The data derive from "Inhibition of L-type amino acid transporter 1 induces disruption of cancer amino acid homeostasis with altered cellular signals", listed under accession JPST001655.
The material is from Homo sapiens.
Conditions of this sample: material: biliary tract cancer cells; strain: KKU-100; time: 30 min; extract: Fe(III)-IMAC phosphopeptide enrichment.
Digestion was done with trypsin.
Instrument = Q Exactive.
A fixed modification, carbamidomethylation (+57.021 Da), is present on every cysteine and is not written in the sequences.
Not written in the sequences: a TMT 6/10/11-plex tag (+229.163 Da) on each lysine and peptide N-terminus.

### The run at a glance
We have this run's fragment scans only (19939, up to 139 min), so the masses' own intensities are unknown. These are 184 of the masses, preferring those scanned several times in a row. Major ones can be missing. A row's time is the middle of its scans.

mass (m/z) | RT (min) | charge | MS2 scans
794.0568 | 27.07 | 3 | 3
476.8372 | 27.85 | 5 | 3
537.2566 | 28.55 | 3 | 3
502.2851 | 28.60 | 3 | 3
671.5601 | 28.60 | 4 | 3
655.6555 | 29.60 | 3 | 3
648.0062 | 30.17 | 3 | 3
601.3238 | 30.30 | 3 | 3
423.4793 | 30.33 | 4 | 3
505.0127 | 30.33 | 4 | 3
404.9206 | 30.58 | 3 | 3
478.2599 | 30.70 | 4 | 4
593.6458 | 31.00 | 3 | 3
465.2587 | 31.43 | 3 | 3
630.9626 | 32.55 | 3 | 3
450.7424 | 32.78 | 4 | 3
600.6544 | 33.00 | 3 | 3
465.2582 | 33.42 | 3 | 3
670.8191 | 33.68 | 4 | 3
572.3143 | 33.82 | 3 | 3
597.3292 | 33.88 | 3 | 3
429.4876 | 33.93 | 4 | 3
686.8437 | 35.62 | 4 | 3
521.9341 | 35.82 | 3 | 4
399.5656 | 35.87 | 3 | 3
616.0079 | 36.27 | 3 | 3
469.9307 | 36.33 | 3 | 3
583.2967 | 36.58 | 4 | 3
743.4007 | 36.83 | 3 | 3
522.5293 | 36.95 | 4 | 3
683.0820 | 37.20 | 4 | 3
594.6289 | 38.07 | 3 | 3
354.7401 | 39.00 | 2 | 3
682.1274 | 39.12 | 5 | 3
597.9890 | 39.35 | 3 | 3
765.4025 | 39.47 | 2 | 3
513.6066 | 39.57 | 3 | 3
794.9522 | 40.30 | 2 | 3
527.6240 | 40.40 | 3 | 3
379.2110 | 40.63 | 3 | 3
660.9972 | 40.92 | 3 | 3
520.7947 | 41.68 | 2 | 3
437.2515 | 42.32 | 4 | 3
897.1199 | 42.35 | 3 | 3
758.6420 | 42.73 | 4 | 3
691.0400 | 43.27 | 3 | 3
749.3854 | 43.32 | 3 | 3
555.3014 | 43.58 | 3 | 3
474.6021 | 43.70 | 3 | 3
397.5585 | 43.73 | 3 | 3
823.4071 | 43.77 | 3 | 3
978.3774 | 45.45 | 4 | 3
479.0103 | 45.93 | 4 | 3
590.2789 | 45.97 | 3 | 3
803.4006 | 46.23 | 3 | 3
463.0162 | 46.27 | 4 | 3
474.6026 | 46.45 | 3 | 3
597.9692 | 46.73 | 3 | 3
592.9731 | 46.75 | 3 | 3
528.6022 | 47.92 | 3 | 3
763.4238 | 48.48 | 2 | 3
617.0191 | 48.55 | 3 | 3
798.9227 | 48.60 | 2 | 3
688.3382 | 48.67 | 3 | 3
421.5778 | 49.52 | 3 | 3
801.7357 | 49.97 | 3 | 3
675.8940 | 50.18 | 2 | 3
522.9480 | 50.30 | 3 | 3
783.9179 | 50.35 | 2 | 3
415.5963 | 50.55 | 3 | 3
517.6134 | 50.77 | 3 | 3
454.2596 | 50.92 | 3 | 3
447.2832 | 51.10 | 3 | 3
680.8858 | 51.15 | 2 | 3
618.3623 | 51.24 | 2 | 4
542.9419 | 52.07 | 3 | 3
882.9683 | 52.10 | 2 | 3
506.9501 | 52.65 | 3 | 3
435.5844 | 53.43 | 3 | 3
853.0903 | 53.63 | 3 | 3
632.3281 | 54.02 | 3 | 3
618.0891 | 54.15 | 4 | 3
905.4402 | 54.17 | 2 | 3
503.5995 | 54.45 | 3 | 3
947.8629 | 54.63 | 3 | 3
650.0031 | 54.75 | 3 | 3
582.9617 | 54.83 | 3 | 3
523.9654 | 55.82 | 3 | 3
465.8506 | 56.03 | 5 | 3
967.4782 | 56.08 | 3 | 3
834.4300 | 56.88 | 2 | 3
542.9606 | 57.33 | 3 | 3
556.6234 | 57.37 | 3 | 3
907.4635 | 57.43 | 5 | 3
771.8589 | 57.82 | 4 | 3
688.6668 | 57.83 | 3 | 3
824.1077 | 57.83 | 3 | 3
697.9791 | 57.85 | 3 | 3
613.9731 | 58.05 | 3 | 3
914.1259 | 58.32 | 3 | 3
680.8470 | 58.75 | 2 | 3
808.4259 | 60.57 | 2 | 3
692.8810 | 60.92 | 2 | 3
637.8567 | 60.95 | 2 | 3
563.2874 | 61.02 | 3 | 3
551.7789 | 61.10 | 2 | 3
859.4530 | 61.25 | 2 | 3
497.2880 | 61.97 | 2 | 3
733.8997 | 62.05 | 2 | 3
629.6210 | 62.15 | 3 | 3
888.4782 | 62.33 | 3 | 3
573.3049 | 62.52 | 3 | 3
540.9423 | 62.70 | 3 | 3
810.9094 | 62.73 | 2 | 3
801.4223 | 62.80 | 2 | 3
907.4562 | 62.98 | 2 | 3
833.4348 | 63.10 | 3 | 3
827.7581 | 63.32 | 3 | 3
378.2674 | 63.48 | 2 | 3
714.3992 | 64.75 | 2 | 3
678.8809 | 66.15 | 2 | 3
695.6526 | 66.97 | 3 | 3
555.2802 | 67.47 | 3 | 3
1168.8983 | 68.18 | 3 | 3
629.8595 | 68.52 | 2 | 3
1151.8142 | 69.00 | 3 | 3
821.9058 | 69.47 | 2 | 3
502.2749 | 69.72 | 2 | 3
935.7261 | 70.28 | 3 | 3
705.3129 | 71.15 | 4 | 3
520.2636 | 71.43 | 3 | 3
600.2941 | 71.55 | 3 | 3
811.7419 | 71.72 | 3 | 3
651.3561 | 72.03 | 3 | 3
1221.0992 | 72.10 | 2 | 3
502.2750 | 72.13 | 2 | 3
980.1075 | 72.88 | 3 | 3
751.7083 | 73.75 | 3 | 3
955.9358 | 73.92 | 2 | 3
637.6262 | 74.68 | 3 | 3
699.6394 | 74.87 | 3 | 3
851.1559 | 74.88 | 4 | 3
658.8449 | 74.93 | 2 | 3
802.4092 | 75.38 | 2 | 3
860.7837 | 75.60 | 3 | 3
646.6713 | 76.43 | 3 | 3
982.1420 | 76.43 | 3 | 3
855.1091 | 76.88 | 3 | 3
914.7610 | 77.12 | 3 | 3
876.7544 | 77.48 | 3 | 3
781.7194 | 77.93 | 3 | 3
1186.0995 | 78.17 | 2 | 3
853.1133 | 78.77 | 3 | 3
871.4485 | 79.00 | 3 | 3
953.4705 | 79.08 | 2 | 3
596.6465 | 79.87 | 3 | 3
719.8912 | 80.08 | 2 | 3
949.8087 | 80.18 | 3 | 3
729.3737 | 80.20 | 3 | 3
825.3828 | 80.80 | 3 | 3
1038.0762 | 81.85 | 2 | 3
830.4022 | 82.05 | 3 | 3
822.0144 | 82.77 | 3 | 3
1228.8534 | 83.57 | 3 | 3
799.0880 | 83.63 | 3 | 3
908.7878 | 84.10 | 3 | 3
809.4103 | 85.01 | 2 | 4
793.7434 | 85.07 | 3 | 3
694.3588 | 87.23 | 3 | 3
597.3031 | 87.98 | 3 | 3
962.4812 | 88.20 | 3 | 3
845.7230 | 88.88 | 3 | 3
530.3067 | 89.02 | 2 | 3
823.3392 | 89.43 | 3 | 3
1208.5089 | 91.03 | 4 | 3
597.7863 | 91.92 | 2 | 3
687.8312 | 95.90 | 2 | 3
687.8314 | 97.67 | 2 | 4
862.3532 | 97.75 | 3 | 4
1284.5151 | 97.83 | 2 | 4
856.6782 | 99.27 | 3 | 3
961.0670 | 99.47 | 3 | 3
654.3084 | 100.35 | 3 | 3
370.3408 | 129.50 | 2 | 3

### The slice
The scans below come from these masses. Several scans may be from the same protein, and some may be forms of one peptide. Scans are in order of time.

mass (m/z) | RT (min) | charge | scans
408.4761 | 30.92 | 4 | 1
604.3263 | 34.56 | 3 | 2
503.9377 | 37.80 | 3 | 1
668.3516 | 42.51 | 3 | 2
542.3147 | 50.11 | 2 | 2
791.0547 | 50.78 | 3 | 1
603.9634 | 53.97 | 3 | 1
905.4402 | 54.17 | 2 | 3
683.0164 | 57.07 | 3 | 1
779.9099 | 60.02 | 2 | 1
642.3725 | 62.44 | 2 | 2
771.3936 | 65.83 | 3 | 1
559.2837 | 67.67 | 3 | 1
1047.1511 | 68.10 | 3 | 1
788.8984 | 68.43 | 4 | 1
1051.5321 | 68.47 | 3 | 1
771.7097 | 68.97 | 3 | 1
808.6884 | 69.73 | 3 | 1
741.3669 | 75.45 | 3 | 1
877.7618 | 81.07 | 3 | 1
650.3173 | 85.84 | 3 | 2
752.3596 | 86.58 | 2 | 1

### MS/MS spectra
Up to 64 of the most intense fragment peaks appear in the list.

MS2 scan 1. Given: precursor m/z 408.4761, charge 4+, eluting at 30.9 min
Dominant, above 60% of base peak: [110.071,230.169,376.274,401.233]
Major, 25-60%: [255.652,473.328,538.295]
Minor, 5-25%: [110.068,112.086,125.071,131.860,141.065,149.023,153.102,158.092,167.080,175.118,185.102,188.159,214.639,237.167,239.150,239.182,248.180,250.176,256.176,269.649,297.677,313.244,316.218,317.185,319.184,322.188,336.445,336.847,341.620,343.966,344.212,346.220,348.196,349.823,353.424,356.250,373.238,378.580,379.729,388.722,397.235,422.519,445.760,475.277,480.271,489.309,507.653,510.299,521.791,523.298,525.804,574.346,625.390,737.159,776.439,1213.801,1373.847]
Fragment annotation: 376.274 is y1, 473.328 is y2, 237.167 is y2^2, 344.212 is b2, 401.233 is b3, 538.295 is b4, 269.649 is b4^2, 319.184 is b5^2, 397.235 is b6^2, 445.760 is b7^2, 776.439 is b6-NH3, 388.722 is b6-NH3^2, 480.271 is b8-H3PO4^2, 316.218 is a2, 373.238 is a3, 510.299 is a4, 256.176 is internal-VR, 110.071 is imm(H), 112.086 is imm(R-NH3), 230.169 is tag ion
Sequence: GGGHVRPS(+79.97)TPK
ID confidence: likely, 80%
Also possible: GGGHVRPST(+79.97)PK (long shot, 20%)
The doubt is over which residue is modified.
Source protein: Protein phosphatase 1 regulatory subunit 26 (PPP1R26, Q5T8A7)

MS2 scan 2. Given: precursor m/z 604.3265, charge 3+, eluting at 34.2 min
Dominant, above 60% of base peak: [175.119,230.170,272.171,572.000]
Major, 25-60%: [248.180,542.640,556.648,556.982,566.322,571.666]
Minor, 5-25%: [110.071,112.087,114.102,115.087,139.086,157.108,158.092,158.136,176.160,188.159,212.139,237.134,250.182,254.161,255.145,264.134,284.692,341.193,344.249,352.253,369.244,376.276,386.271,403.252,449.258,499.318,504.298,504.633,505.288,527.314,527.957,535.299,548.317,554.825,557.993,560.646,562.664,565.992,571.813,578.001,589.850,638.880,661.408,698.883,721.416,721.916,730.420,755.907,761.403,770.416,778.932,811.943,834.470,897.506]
Fragment annotation: nothing assigned
Sequence: no confident match

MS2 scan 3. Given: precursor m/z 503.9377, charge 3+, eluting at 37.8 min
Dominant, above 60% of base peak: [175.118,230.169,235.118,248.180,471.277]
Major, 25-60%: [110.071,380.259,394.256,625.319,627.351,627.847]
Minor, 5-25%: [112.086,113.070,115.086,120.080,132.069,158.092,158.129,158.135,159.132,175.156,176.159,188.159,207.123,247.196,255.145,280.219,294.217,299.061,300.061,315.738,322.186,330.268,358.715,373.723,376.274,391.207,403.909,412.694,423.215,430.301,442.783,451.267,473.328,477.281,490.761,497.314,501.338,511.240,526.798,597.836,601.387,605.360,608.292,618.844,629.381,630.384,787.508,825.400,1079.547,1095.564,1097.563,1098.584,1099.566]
Fragment annotation: 175.118 is y1, 322.186 is y2, 294.217 is b1^2, 787.508 is b3, 394.256 is b3^2, 442.783 is b4^2, 158.092 is y1-NH3, 391.207 is y3-H3PO4, 625.319 is y5-H3PO4, 825.400 is y7-H3PO4, 471.277 is precursor-H3PO4^3, 110.071 is imm(H), 112.086 is imm(R-NH3), 120.080 is imm(F), 230.169 is tag ion
Sequence: KAEPHS(+79.97)FR
ID confidence: near certain, 99%
Source protein: Tensin-2 (TNS2, Q63HR2)

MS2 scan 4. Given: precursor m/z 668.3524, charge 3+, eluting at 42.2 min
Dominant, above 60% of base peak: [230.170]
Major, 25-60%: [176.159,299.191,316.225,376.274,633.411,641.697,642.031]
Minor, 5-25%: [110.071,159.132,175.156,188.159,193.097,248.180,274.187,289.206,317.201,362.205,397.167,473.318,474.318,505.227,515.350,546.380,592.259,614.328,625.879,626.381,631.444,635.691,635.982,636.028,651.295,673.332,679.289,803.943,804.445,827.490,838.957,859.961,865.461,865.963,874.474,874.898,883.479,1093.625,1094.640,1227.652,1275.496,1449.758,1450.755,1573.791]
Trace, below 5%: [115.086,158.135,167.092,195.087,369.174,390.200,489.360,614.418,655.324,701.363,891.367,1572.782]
Fragment annotation: 376.274 is y1, 489.360 is y2, 546.380 is y3, 633.411 is y4, 827.490 is y6, 1094.640 is y9, 625.879 is y10^2, 803.943 is y14^2, 397.167 is b1, 655.324 is b5-H3PO4, 369.174 is a1, 635.691 is precursor-H3PO4^3, 110.071 is imm(H), 230.170 is tag ion, 626.381 is y10^2 isotope, 636.028 is precursor-H3PO4^3 isotope, 804.445 is y14^2 isotope
Sequence: S(+79.97)PSGDRPAVGHSGLK
ID confidence: near certain, 98%
Source protein: Zinc finger CCCH domain-containing protein 3 (ZC3H3, Q8IXZ2)

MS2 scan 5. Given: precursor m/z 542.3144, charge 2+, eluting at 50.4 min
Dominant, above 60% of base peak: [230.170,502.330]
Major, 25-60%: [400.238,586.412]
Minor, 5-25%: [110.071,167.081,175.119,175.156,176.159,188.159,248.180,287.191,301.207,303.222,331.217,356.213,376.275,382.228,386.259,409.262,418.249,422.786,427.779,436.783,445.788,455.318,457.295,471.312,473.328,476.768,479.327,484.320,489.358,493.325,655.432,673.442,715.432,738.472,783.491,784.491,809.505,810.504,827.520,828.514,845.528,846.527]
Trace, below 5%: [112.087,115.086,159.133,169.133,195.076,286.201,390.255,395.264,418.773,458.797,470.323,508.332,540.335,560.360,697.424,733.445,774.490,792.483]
Fragment annotation: nothing assigned
Sequence: unidentified

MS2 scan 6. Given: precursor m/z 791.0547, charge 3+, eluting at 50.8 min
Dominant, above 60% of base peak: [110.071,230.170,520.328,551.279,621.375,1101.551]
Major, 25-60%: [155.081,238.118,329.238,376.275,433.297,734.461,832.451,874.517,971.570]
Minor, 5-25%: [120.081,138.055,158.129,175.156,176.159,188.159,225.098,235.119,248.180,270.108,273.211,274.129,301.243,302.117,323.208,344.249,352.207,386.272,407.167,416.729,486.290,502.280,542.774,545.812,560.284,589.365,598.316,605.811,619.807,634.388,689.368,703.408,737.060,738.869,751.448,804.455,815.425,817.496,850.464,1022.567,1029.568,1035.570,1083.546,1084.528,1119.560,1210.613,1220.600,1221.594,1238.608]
Fragment annotation: 376.275 is y1, 433.297 is y2, 520.328 is y3, 621.375 is y4, 734.461 is y5, 1035.570 is y8, 386.272 is b1, 634.388 is b3, 817.496 is y6-CH4SO, 874.517 is y7-CH4SO, 971.570 is y8-CH4SO, 703.408 is b4-H3PO4, 352.207 is b4-H3PO4^2, 832.451 is b5-H3PO4, 416.729 is b5-H3PO4^2, 1101.551 is b8-H3PO4, 551.279 is b8-H3PO4^2, 1238.608 is b9-H3PO4, 619.807 is b9-H3PO4^2, 155.081 is internal-PG, 235.119 is internal-HP, 270.108 is internal-PGD, 302.117 is internal-PGM(+15.99), 407.167 is internal-PGDH, 110.071 is imm(H), 120.081 is imm(F), 230.170 is tag ion
Sequence: RTFS(+79.97)EPGDHPGM(+15.99)LTSGK
ID confidence: very likely, 95%
Source protein: Uridine-cytidine kinase 1 (UCK1, Q9HA47)

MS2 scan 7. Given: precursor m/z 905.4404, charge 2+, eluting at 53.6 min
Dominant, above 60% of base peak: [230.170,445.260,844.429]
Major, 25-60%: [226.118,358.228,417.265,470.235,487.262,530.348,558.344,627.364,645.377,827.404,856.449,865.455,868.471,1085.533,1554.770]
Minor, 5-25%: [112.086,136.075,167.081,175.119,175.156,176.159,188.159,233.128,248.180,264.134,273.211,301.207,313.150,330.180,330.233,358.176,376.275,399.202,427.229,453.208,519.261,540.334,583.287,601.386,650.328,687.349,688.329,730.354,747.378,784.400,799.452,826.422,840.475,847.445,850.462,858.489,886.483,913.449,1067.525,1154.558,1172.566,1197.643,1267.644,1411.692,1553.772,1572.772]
Fragment annotation: 175.119 is y1, 487.262 is y4, 650.328 is y5, 747.378 is y6, 844.429 is y7, 301.207 is b1, 358.228 is b2, 445.260 is b3, 558.344 is b4, 645.377 is b5, 799.452 is b7, 470.235 is y4-NH3, 730.354 is y6-NH3, 826.422 is y7-H2O, 827.404 is y7-NH3, 913.449 is y8-H3PO4, 1067.525 is y10-H3PO4, 1154.558 is y11-H3PO4, 1267.644 is y12-H3PO4, 1411.692 is y14-H3PO4, 540.334 is b4-H2O, 627.364 is b5-H2O, 868.471 is b8-H3PO4, 273.211 is a1, 330.233 is a2, 417.265 is a3, 530.348 is a4, 856.449 is precursor-H3PO4^2, 226.118 is internal-PQ, 313.150 is internal-PQS, 358.176 is internal-PPY, 583.287 is internal-PPYPQ, 112.086 is imm(R-NH3), 136.075 is imm(Y), 230.170 is tag ion
Sequence: AGSISPGS(+79.97)PPYPQSR
ID confidence: near certain, 99%
Source protein: Tensin-2 (TNS2, Q63HR2)

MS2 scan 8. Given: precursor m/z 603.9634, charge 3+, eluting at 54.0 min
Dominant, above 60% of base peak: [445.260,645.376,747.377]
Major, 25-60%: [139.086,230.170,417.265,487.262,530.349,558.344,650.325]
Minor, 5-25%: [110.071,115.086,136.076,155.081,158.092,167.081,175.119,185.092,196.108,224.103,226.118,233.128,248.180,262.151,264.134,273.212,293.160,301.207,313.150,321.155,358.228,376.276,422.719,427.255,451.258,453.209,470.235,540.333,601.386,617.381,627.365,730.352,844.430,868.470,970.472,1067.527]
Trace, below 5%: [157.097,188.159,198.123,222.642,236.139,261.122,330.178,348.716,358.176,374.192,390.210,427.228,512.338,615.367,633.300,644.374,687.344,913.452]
Same neutral mass as scan 7, at another charge and at about the same time. The peaks in common include scan 7's b3, b4, b5, y1, y4, y5, y6 and y7.
Fragment annotation: 175.119 is y1, 262.151 is y2, 390.210 is y3, 487.262 is y4, 650.325 is y5, 747.377 is y6, 374.192 is y6^2, 844.430 is y7, 422.719 is y7^2, 301.207 is b1, 358.228 is b2, 445.260 is b3, 558.344 is b4, 645.376 is b5, 158.092 is y1-NH3, 470.235 is y4-NH3, 633.300 is y5-NH3, 730.352 is y6-NH3, 913.452 is y8-H3PO4, 970.472 is y9-H3PO4, 1067.527 is y10-H3PO4, 540.333 is b4-H2O, 627.365 is b5-H2O, 868.470 is b8-H3PO4, 273.212 is a1, 417.265 is a3, 530.349 is a4, 617.381 is a5, 155.081 is internal-PG, 157.097 is internal-SP-CO, 167.081 is internal-SP-H2O, 185.092 is internal-SP, 198.123 is internal-PQ-CO, 226.118 is internal-PQ, 233.128 is internal-PY-CO, 261.122 is internal-PY, 313.150 is internal-PQS, 358.176 is internal-PPY, 136.076 is imm(Y), 230.170 is tag ion
Sequence: AGSISPGS(+79.97)PPYPQSR
ID confidence: near certain, 99%
Source protein: Tensin-2 (TNS2, Q63HR2)

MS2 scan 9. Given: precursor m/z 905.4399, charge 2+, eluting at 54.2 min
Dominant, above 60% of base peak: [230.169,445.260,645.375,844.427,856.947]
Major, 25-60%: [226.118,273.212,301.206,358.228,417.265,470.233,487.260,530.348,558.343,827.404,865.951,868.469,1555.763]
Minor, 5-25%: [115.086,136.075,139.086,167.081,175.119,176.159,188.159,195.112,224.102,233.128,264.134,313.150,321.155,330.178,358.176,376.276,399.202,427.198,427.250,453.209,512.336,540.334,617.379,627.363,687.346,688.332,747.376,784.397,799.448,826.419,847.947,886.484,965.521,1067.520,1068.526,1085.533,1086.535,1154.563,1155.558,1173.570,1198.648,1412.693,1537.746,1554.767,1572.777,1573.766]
The same precursor as scan 7. Recurring here: scan 7's b3, b4, b5, b7, y1, y4, y6 and y7.
Fragment annotation: 175.119 is y1, 487.260 is y4, 747.376 is y6, 844.427 is y7, 301.206 is b1, 358.228 is b2, 445.260 is b3, 558.343 is b4, 645.375 is b5, 799.448 is b7, 470.233 is y4-NH3, 826.419 is y7-H2O, 827.404 is y7-NH3, 1067.520 is y10-H3PO4, 1154.563 is y11-H3PO4, 427.250 is b3-H2O, 540.334 is b4-H2O, 627.363 is b5-H2O, 868.469 is b8-H3PO4, 965.521 is b9-H3PO4, 273.212 is a1, 417.265 is a3, 530.348 is a4, 617.379 is a5, 195.112 is internal-PP, 226.118 is internal-PQ, 313.150 is internal-PQS, 358.176 is internal-PPY, 136.075 is imm(Y), 230.169 is tag ion, 1068.526 is y10-H3PO4 isotope
Sequence: AGSISPGS(+79.97)PPYPQSR
ID confidence: near certain, 99%
Source protein: Tensin-2 (TNS2, Q63HR2)

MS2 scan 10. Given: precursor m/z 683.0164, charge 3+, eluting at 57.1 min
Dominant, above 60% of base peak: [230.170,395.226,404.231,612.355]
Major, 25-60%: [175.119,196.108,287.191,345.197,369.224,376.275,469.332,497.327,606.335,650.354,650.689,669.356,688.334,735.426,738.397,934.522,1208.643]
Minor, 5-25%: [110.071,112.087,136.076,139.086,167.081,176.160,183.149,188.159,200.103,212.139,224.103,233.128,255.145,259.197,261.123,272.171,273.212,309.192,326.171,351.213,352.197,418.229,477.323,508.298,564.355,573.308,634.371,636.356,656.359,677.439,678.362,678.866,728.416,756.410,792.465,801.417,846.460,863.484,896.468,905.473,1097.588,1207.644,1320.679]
Fragment annotation: 175.119 is y1, 272.171 is y2, 369.224 is y3, 606.335 is y10^2, 287.191 is b1, 497.327 is b3, 612.355 is b4, 255.145 is y2-NH3, 351.213 is y3-H2O, 352.197 is y3-NH3, 508.298 is y4-NH3, 636.356 is y5-NH3, 735.426 is y6-NH3, 863.484 is y7-NH3, 934.522 is y8-NH3, 1097.588 is y9-NH3, 669.356 is y12-H3PO4^2, 738.397 is b6-H3PO4, 259.197 is a1, 469.332 is a3, 650.354 is precursor-H3PO4^3, 200.103 is internal-AQ, 233.128 is internal-PY-CO, 261.123 is internal-PY, 326.171 is internal-PLD, 112.087 is imm(R-NH3), 136.076 is imm(Y), 230.170 is tag ion, 650.689 is precursor-H3PO4^3 isotope
Sequence: GPLDGS(+79.97)PYAQVQRPPR
ID confidence: very likely, 90%
Source protein: Tensin-2 (TNS2, Q63HR2)
Probable second peptide in the scan: DLDDISTK/2 at m/z 682.89, with 376.275 is y1, 477.323 is y2, 564.355 is y3, 573.308 is b3, 677.439 is y4, 688.334 is b4, 792.465 is y5, 801.417 is b5

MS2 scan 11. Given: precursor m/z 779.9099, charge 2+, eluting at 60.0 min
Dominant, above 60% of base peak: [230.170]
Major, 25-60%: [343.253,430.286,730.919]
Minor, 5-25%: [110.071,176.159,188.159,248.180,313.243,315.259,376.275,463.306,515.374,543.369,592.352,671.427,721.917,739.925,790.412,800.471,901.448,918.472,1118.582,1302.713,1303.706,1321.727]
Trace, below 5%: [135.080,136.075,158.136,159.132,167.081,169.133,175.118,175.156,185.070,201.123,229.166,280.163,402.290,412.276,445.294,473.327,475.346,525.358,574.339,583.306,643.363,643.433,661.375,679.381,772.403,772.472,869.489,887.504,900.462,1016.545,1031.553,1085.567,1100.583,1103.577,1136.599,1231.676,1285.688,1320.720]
Fragment annotation: 376.275 is y1, 463.306 is y2, 592.352 is y3, 343.253 is b1, 430.286 is b2, 543.369 is b3, 671.427 is b4, 800.471 is b5, 445.294 is y2-H2O, 574.339 is y3-H2O, 661.375 is y4-H3PO4, 790.412 is y5-H3PO4, 918.472 is y6-H3PO4, 1031.553 is y7-H3PO4, 1118.582 is y8-H3PO4, 412.276 is b2-H2O, 525.358 is b3-H2O, 869.489 is b6-H3PO4, 1085.567 is b8-H3PO4, 315.259 is a1, 402.290 is a2, 515.374 is a3, 643.433 is a4, 772.472 is a5, 730.919 is precursor-H3PO4^2, 201.123 is internal-SL, 230.170 is tag ion
Sequence: LSLQES(+79.97)ESK
ID confidence: very likely, 90%
Also possible: LSLQESES(+79.97)K (long shot, 5%)
The doubt is over which residue is modified.
Source protein: Bromodomain adjacent to zinc finger domain protein 1A (BAZ1A, Q9NRL2)

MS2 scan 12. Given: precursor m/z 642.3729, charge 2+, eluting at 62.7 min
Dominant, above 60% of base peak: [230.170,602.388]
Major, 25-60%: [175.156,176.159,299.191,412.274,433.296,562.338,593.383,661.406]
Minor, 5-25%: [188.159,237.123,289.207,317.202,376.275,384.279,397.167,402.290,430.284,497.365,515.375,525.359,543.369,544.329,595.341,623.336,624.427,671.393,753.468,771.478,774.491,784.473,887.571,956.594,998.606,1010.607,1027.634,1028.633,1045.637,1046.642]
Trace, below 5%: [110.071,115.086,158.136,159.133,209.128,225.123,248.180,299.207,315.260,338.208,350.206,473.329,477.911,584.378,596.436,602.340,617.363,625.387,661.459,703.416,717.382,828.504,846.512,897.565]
Fragment annotation: 376.275 is y1, 433.296 is y2, 562.338 is y3, 661.406 is y4, 774.491 is y5, 887.571 is y6, 397.167 is b1, 623.336 is b3, 544.329 is y3-H2O, 412.274 is b2-H3PO4, 525.359 is b3-H3PO4, 624.427 is b4-H3PO4, 753.468 is b5-H3PO4, 595.341 is a3, 593.383 is precursor-H3PO4^2, 230.170 is tag ion
Sequence: S(+79.97)LIVEGK
ID confidence: toss-up, 60%
Also possible: S(+79.97)ILVEGK (toss-up, 40%)
The I/L forms fit the peaks equally well.
Source protein: Protein DEK (DEK, P35659) (or a close relative)

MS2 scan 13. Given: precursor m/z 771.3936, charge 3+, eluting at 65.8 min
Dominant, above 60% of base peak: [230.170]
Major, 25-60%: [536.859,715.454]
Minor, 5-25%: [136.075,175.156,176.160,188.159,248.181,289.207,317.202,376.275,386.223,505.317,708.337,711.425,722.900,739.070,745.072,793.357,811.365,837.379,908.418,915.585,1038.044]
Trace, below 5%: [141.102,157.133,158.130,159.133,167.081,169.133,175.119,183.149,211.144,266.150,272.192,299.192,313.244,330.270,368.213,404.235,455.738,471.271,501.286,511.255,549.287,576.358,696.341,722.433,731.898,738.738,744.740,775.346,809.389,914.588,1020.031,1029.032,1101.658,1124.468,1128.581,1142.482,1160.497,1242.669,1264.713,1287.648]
Fragment annotation: 376.275 is y1, 505.317 is y2, 715.454 is y4, 536.859 is y5^2, 317.202 is b1, 404.235 is b2, 696.341 is b4, 811.365 is b5, 386.223 is b2-H2O, 549.287 is b3-H2O, 793.357 is b5-H2O, 289.207 is a1, 738.738 is precursor-H3PO4^3, 136.075 is imm(Y), 230.170 is tag ion, 739.070 is precursor-H3PO4^3 isotope
Sequence: SSYEDY(+79.97)ADKPLEK
ID confidence: very likely, 85%
Also possible: SS(+79.97)YEDYADKPLEK (long shot, 10%)
The doubt is over which residue is modified.
Source protein: Bromodomain-containing protein 9 (BRD9, Q9H8M2)

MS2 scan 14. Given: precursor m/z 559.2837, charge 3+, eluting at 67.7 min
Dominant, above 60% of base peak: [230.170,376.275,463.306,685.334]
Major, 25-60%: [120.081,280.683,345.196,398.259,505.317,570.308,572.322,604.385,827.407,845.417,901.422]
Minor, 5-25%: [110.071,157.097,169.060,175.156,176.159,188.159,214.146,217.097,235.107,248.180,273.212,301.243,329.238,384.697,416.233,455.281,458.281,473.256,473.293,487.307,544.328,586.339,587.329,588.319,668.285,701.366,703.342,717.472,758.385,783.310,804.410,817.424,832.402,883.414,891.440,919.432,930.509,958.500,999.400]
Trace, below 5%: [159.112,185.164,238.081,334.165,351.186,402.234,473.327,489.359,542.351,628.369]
Fragment annotation: 376.275 is y1, 463.306 is y2, 280.683 is y3^2, 329.238 is b1, 668.285 is b4, 783.310 is b5, 542.351 is y3-H2O, 398.259 is b2-H3PO4, 455.281 is b3-H3PO4, 570.308 is b4-H3PO4, 685.334 is b5-H3PO4, 832.402 is b6-H3PO4, 919.432 is b7-H3PO4, 999.400 is b7-H2O, 301.243 is a1, 217.097 is internal-FS-H2O, 235.107 is internal-FS, 120.081 is imm(F), 230.170 is tag ion
Sequence: VS(+79.97)GDDFSVPSK
ID confidence: near certain, 99%
Source protein: Transcription termination factor 1 (TTF1, Q15361)

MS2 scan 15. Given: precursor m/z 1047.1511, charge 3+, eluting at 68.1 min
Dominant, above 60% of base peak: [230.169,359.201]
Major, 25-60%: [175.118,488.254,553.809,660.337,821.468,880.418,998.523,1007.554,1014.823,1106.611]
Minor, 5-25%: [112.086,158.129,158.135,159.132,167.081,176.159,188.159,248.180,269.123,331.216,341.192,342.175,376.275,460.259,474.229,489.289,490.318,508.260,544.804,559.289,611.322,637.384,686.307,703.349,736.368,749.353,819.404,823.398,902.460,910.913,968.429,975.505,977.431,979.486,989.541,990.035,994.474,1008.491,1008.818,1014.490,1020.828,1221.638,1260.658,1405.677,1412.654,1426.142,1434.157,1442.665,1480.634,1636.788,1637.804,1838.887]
Fragment annotation: 376.275 is y1, 490.318 is y3, 637.384 is y4, 821.468 is y6, 489.289 is y7^2, 1106.611 is y8, 553.809 is y8^2, 1221.638 is y9, 611.322 is y9^2, 488.254 is b2, 559.289 is b3, 660.337 is b4, 823.398 is b5, 880.418 is b6, 979.486 is b7, 1636.788 is b12, 544.804 is y8-H2O^2, 1405.677 is y11-H3PO4, 703.349 is y11-H3PO4^2, 910.913 is b14-H3PO4^2, 968.429 is b15-H3PO4^2, 331.216 is a1, 460.259 is a2, 1014.490 is precursor-H3PO4^3, 341.192 is internal-RPS, 112.086 is imm(R-NH3), 230.169 is tag ion, 1014.823 is precursor-H3PO4^3 isotope, 1637.804 is b12 isotope
Sequence: EEATYGVWAERDS(+79.97)DDERPSFGGK
ID confidence: near certain, 99%
Source protein: Tuftelin-interacting protein 11 (TFIP11, Q9UBB9)

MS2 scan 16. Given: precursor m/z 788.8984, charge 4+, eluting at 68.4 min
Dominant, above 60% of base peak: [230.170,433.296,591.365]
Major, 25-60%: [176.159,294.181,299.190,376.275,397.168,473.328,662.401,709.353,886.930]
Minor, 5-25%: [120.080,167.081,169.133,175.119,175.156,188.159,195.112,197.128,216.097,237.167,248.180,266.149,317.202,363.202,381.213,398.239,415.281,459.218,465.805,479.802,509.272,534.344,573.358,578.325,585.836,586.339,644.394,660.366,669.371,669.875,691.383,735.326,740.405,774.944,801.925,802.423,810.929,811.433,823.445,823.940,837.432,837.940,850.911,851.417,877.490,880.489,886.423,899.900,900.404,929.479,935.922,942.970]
Fragment annotation: 376.275 is y1, 433.296 is y2, 534.344 is y3, 591.365 is y4, 662.401 is y5, 877.490 is y7, 585.836 is y10^2, 397.168 is b1, 899.900 is b14^2, 573.358 is y4-H2O, 644.394 is y5-H2O, 735.326 is b5-H3PO4, 709.353 is b11-H3PO4^2, 850.911 is b14-H3PO4^2, 886.423 is b15-H3PO4^2, 942.970 is b16-H3PO4^2, 216.097 is internal-GTG, 294.181 is internal-PPV, 381.213 is internal-PPVS, 509.272 is internal-PPVSQ, 230.170 is tag ion, 851.417 is b14-H3PO4^2 isotope, 886.930 is b15-H3PO4^2 isotope, 900.404 is b14^2 isotope
Sequence: S(+79.97)PTS(+79.97)APTQRLSPGEALPPVSQAGTGK
ID confidence: toss-up, 45%
Also possible: S(+79.97)PT(+79.97)SAPTQRLSPGEALPPVSQAGTGK (long shot, 20%); S(+79.97)PTSAPTQRLS(+79.97)PGEALPPVSQAGTGK (long shot, 10%)
The doubt is over which residue is modified.
Source protein: Tensin-2 (TNS2, Q63HR2), if the peptide is right

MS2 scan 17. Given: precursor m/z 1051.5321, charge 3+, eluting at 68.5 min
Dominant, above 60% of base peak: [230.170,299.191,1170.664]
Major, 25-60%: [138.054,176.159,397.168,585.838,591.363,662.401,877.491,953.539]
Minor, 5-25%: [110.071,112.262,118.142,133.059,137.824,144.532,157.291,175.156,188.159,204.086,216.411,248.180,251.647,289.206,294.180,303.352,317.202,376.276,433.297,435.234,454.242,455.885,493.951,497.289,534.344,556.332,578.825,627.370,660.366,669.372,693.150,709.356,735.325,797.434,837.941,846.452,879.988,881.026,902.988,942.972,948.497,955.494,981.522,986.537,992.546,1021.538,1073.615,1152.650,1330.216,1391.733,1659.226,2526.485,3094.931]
Fragment annotation: 376.276 is y1, 433.297 is y2, 534.344 is y3, 591.363 is y4, 662.401 is y5, 877.491 is y7, 1073.615 is y9, 1170.664 is y10, 585.838 is y10^2, 397.168 is b1, 1152.650 is y10-H2O, 497.289 is b3-H3PO4, 735.325 is b5-H2O, 981.522 is b8-H3PO4, 709.356 is b11-H3PO4^2, 942.972 is b16-H3PO4^2, 294.180 is internal-PPV, 230.170 is tag ion
Sequence: S(+79.97)PTSAPTQRLS(+79.97)PGEALPPVSQAGTGK
ID confidence: likely, 70%
Also possible: S(+79.97)PTS(+79.97)APTQRLSPGEALPPVSQAGTGK (long shot, 15%)
The doubt is over which residue is modified.
Source protein: Tensin-2 (TNS2, Q63HR2)

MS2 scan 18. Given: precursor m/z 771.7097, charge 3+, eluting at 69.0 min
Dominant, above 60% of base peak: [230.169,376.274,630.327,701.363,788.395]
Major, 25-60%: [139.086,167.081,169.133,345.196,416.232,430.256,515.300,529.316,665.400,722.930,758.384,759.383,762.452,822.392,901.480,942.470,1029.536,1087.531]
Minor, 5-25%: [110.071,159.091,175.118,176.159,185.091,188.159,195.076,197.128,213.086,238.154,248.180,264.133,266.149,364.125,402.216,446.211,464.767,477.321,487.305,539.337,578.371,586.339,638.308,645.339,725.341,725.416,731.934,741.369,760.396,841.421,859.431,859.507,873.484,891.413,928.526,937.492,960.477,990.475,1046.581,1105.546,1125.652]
Fragment annotation: 175.118 is y1, 638.308 is y6, 725.341 is y7, 822.392 is y8, 345.196 is b1, 416.232 is b2, 529.316 is b3, 586.339 is b4, 701.363 is b5, 788.395 is b6, 901.480 is b7, 1029.536 is b8, 891.413 is y9-H3PO4, 446.211 is y9-H3PO4^2, 990.475 is y10-H3PO4, 1087.531 is y11-H3PO4, 760.396 is a6, 873.484 is a7, 364.125 is internal-PVS(+79.97), 230.169 is tag ion
Sequence: DALGDSLQVPVS(+79.97)PSSTTSSR
ID confidence: near certain, 99%
Source protein: PALM2-AKAP2 fusion protein (PALM2AKAP2, Q9Y2D5)

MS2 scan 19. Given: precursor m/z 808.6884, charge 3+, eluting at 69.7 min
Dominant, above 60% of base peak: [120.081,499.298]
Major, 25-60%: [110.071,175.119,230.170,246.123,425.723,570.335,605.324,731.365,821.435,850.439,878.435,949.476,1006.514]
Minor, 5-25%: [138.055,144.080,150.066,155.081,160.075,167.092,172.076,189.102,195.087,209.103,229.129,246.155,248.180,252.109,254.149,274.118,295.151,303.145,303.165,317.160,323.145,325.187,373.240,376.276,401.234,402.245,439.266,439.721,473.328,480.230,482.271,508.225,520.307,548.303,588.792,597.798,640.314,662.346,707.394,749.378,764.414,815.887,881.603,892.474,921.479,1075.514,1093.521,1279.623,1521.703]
Fragment annotation: 175.119 is y1, 246.155 is y2, 402.245 is y4, 499.298 is y5, 570.335 is y6, 707.394 is y7, 764.414 is y8, 821.435 is y9, 892.474 is y10, 1006.514 is y12, 401.234 is b2, 548.303 is b3, 605.324 is b4, 662.346 is b5, 229.129 is y2-NH3, 482.271 is y5-NH3, 1279.623 is y15-H3PO4, 640.314 is y15-H3PO4^2, 731.365 is b6-H3PO4, 878.435 is b7-H3PO4, 949.476 is b8-H3PO4, 373.240 is a2, 520.307 is a3, 155.081 is internal-PG, 167.092 is internal-GH-CO, 195.087 is internal-GH, 209.103 is internal-HA, 252.109 is internal-GGH, 254.149 is internal-PGV, 323.145 is internal-AGGH, 325.187 is internal-APGV, 110.071 is imm(H), 120.081 is imm(F), 230.170 is tag ion
Sequence: GNFGGS(+79.97)FAGS(+79.97)FGGAGGHAPGVAR
ID confidence: near certain, 99%
Source protein: Heterogeneous nuclear ribonucleoprotein M (HNRNPM, P52272)

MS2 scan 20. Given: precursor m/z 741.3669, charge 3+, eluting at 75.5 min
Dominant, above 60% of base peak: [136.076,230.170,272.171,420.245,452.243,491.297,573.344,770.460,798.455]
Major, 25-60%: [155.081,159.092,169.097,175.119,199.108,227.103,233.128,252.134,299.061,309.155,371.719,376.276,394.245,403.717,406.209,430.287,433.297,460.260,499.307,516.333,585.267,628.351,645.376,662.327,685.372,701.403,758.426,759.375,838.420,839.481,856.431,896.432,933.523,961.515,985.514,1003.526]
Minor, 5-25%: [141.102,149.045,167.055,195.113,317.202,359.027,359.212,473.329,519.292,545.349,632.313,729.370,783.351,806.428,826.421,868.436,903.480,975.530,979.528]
Fragment annotation: 376.276 is y1, 433.297 is y2, 806.428 is y5, 403.717 is y5^2, 903.480 is y6, 452.243 is y6^2, 317.202 is b1, 430.287 is b2, 783.351 is b5, 896.432 is b6, 516.333 is y3-CH4SO, 645.376 is y4-CH4SO, 371.719 is y5-CH4SO^2, 839.481 is y6-CH4SO, 420.245 is y6-CH4SO^2, 499.307 is b3-H3PO4, 628.351 is b4-H3PO4, 685.372 is b5-H3PO4, 798.455 is b6-H3PO4, 961.515 is b7-H3PO4, 868.436 is a6, 136.076 is imm(Y), 230.170 is tag ion
Sequence: SLS(+79.97)EGLYPYPPEM(+15.99)GK
ID confidence: near certain, 99%
Source protein: Tensin-2 (TNS2, Q63HR2)

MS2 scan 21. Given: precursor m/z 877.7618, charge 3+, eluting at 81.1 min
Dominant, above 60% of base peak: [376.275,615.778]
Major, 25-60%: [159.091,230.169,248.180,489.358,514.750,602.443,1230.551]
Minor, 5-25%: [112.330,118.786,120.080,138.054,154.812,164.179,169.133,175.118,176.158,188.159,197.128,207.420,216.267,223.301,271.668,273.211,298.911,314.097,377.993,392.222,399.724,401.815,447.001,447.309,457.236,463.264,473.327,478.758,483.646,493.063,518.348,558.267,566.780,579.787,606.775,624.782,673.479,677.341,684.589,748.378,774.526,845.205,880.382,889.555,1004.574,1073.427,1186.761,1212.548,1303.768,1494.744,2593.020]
Fragment annotation: 376.275 is y1, 489.358 is y2, 602.443 is y3, 673.479 is y4, 774.526 is y5, 889.555 is y6, 1004.574 is y7, 399.724 is b6-H3PO4^2, 457.236 is b7-H3PO4^2, 514.750 is b8-H3PO4^2, 558.267 is b9-H3PO4^2, 1230.551 is b10-H3PO4, 615.778 is b10-H3PO4^2, 880.382 is b14-H3PO4^2, 159.091 is imm(W), 230.169 is tag ion
Sequence: RGTGQS(+79.97)DDSDIWDDTALIK
ID confidence: very likely, 90%
Also possible: RGT(+79.97)GQSDDSDIWDDTALIK (long shot, 10%)
The doubt is over which residue is modified.
Source protein: Survival motor neuron protein (SMN1, Q16637)

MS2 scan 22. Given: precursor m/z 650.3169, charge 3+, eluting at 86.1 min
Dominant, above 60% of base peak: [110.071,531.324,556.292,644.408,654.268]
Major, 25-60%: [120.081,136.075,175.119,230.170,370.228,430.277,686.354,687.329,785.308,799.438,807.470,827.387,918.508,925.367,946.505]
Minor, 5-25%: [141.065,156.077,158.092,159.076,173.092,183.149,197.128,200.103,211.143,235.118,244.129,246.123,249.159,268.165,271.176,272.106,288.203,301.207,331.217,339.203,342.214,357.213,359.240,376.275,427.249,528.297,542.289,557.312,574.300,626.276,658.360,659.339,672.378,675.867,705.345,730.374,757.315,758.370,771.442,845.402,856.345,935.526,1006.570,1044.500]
Fragment annotation: 175.119 is y1, 288.203 is y2, 359.240 is y3, 430.277 is y4, 531.324 is y5, 644.408 is y6, 807.470 is y7, 935.526 is y8, 1006.570 is y9, 301.207 is b1, 654.268 is b4, 785.308 is b5, 856.345 is b6, 158.092 is y1-NH3, 271.176 is y2-NH3, 342.214 is y3-NH3, 918.508 is y8-NH3, 370.228 is b2-H3PO4, 427.249 is b3-H3PO4, 556.292 is b4-H3PO4, 687.329 is b5-H3PO4, 758.370 is b6-H3PO4, 845.402 is b7-H3PO4, 925.367 is b7-H2O, 1044.500 is b9-H3PO4, 626.276 is a4, 757.315 is a5, 141.065 is internal-AS-H2O, 159.076 is internal-AS, 173.092 is internal-TA, 200.103 is internal-AQ, 244.129 is internal-TAA, 357.213 is internal-ITAA, 136.075 is imm(Y), 230.170 is tag ion
Sequence: AS(+79.97)GEMASAQYITAALR
ID confidence: near certain, 99%
Source protein: Ubiquitin carboxyl-terminal hydrolase 14 (USP14, P54578)

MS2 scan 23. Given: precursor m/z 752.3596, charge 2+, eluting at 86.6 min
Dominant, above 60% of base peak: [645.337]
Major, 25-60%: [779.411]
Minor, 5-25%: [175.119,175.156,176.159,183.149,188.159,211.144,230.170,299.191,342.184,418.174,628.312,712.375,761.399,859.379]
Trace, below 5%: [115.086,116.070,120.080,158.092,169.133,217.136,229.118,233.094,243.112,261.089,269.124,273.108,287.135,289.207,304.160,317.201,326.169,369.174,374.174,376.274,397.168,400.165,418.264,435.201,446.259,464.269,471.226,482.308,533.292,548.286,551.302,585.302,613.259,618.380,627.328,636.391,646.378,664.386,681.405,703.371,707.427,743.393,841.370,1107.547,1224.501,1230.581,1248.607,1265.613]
Fragment annotation: 175.119 is y1, 304.160 is y2, 435.201 is y3, 548.286 is y4, 645.337 is y5, 1107.547 is y9, 397.168 is b1, 859.379 is b5, 158.092 is y1-NH3, 287.135 is y2-NH3, 418.174 is y3-NH3, 627.328 is y5-H2O, 628.312 is y5-NH3, 446.259 is b2-H3PO4, 533.292 is b3-H3PO4, 613.259 is b3-H2O, 646.378 is b4-H3PO4, 761.399 is b5-H3PO4, 841.370 is b5-H2O, 369.174 is a1, 703.371 is precursor-H3PO4^2, 183.149 is internal-PL-CO, 211.144 is internal-PL, 229.118 is internal-LD, 233.094 is internal-ME-CO, 261.089 is internal-ME, 326.169 is internal-LDP, 342.184 is internal-PLM, 374.174 is internal-LME, 471.226 is internal-PLME, 120.080 is imm(F), 230.170 is tag ion
Sequence: S(+79.97)FSLDPLMER
ID confidence: very likely, 85%
Also possible: SFS(+79.97)LDPLMER (long shot, 15%)
The doubt is over which residue is modified.
Source protein: Tensin-2 (TNS2, Q63HR2)

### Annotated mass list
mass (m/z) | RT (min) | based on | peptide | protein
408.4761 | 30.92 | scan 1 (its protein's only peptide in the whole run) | GGGHVRPS(+79.97)TPK (site uncertain) | PPP1R26 (rests on one peptide)
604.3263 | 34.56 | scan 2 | not assigned | -
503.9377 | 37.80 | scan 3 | KAEPHS(+79.97)FR | TNS2
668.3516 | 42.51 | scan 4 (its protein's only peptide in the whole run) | S(+79.97)PSGDRPAVGHSGLK | ZC3H3 (rests on one peptide)
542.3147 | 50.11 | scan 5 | not assigned | -
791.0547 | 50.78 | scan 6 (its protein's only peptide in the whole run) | RTFS(+79.97)EPGDHPGM(+15.99)LTSGK | UCK1 (rests on one peptide)
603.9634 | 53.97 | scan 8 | AGSISPGS(+79.97)PPYPQSR | TNS2
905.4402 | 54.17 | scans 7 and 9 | AGSISPGS(+79.97)PPYPQSR | TNS2
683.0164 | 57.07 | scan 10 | GPLDGS(+79.97)PYAQVQRPPR | TNS2
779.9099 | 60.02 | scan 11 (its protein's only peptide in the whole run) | LSLQES(+79.97)ESK (site uncertain) | BAZ1A (rests on one peptide)
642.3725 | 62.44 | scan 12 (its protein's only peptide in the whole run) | S(+79.97)LIVEGK (I or L uncertain) | DEK (or a close relative) (rests on one peptide)
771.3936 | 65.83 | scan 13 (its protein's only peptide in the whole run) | SSYEDY(+79.97)ADKPLEK (site uncertain) | BRD9 (rests on one peptide)
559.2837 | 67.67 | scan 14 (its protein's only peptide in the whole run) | VS(+79.97)GDDFSVPSK | TTF1 (rests on one peptide)
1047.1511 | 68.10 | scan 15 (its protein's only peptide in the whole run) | EEATYGVWAERDS(+79.97)DDERPSFGGK | TFIP11 (rests on one peptide)
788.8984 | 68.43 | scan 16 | S(+79.97)PTS(+79.97)APTQRLSPGEALPPVSQAGTGK (only a guess) | TNS2, if the peptide is right
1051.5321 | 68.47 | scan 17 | S(+79.97)PTSAPTQRLS(+79.97)PGEALPPVSQAGTGK (site uncertain) | TNS2
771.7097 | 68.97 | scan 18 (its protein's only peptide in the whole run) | DALGDSLQVPVS(+79.97)PSSTTSSR | PALM2AKAP2 (rests on one peptide)
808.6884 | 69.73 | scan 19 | GNFGGS(+79.97)FAGS(+79.97)FGGAGGHAPGVAR | HNRNPM
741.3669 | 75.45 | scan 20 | SLS(+79.97)EGLYPYPPEM(+15.99)GK | TNS2
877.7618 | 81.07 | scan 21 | RGTGQS(+79.97)DDSDIWDDTALIK (site uncertain) | SMN1
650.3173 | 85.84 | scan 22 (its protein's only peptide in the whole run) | AS(+79.97)GEMASAQYITAALR | USP14 (rests on one peptide)
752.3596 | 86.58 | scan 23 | S(+79.97)FSLDPLMER (site uncertain) | TNS2

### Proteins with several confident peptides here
- Scans 3, 7, 8, 9, 10, 17, 20 and 23: 6 peptides of Tensin-2 (TNS2, Q63HR2). These scans cover residues 28-35, 118-127, 476-491, 646-660, 828-842 and 931-956 of its 1409 residues. Scan 16 may belong here too.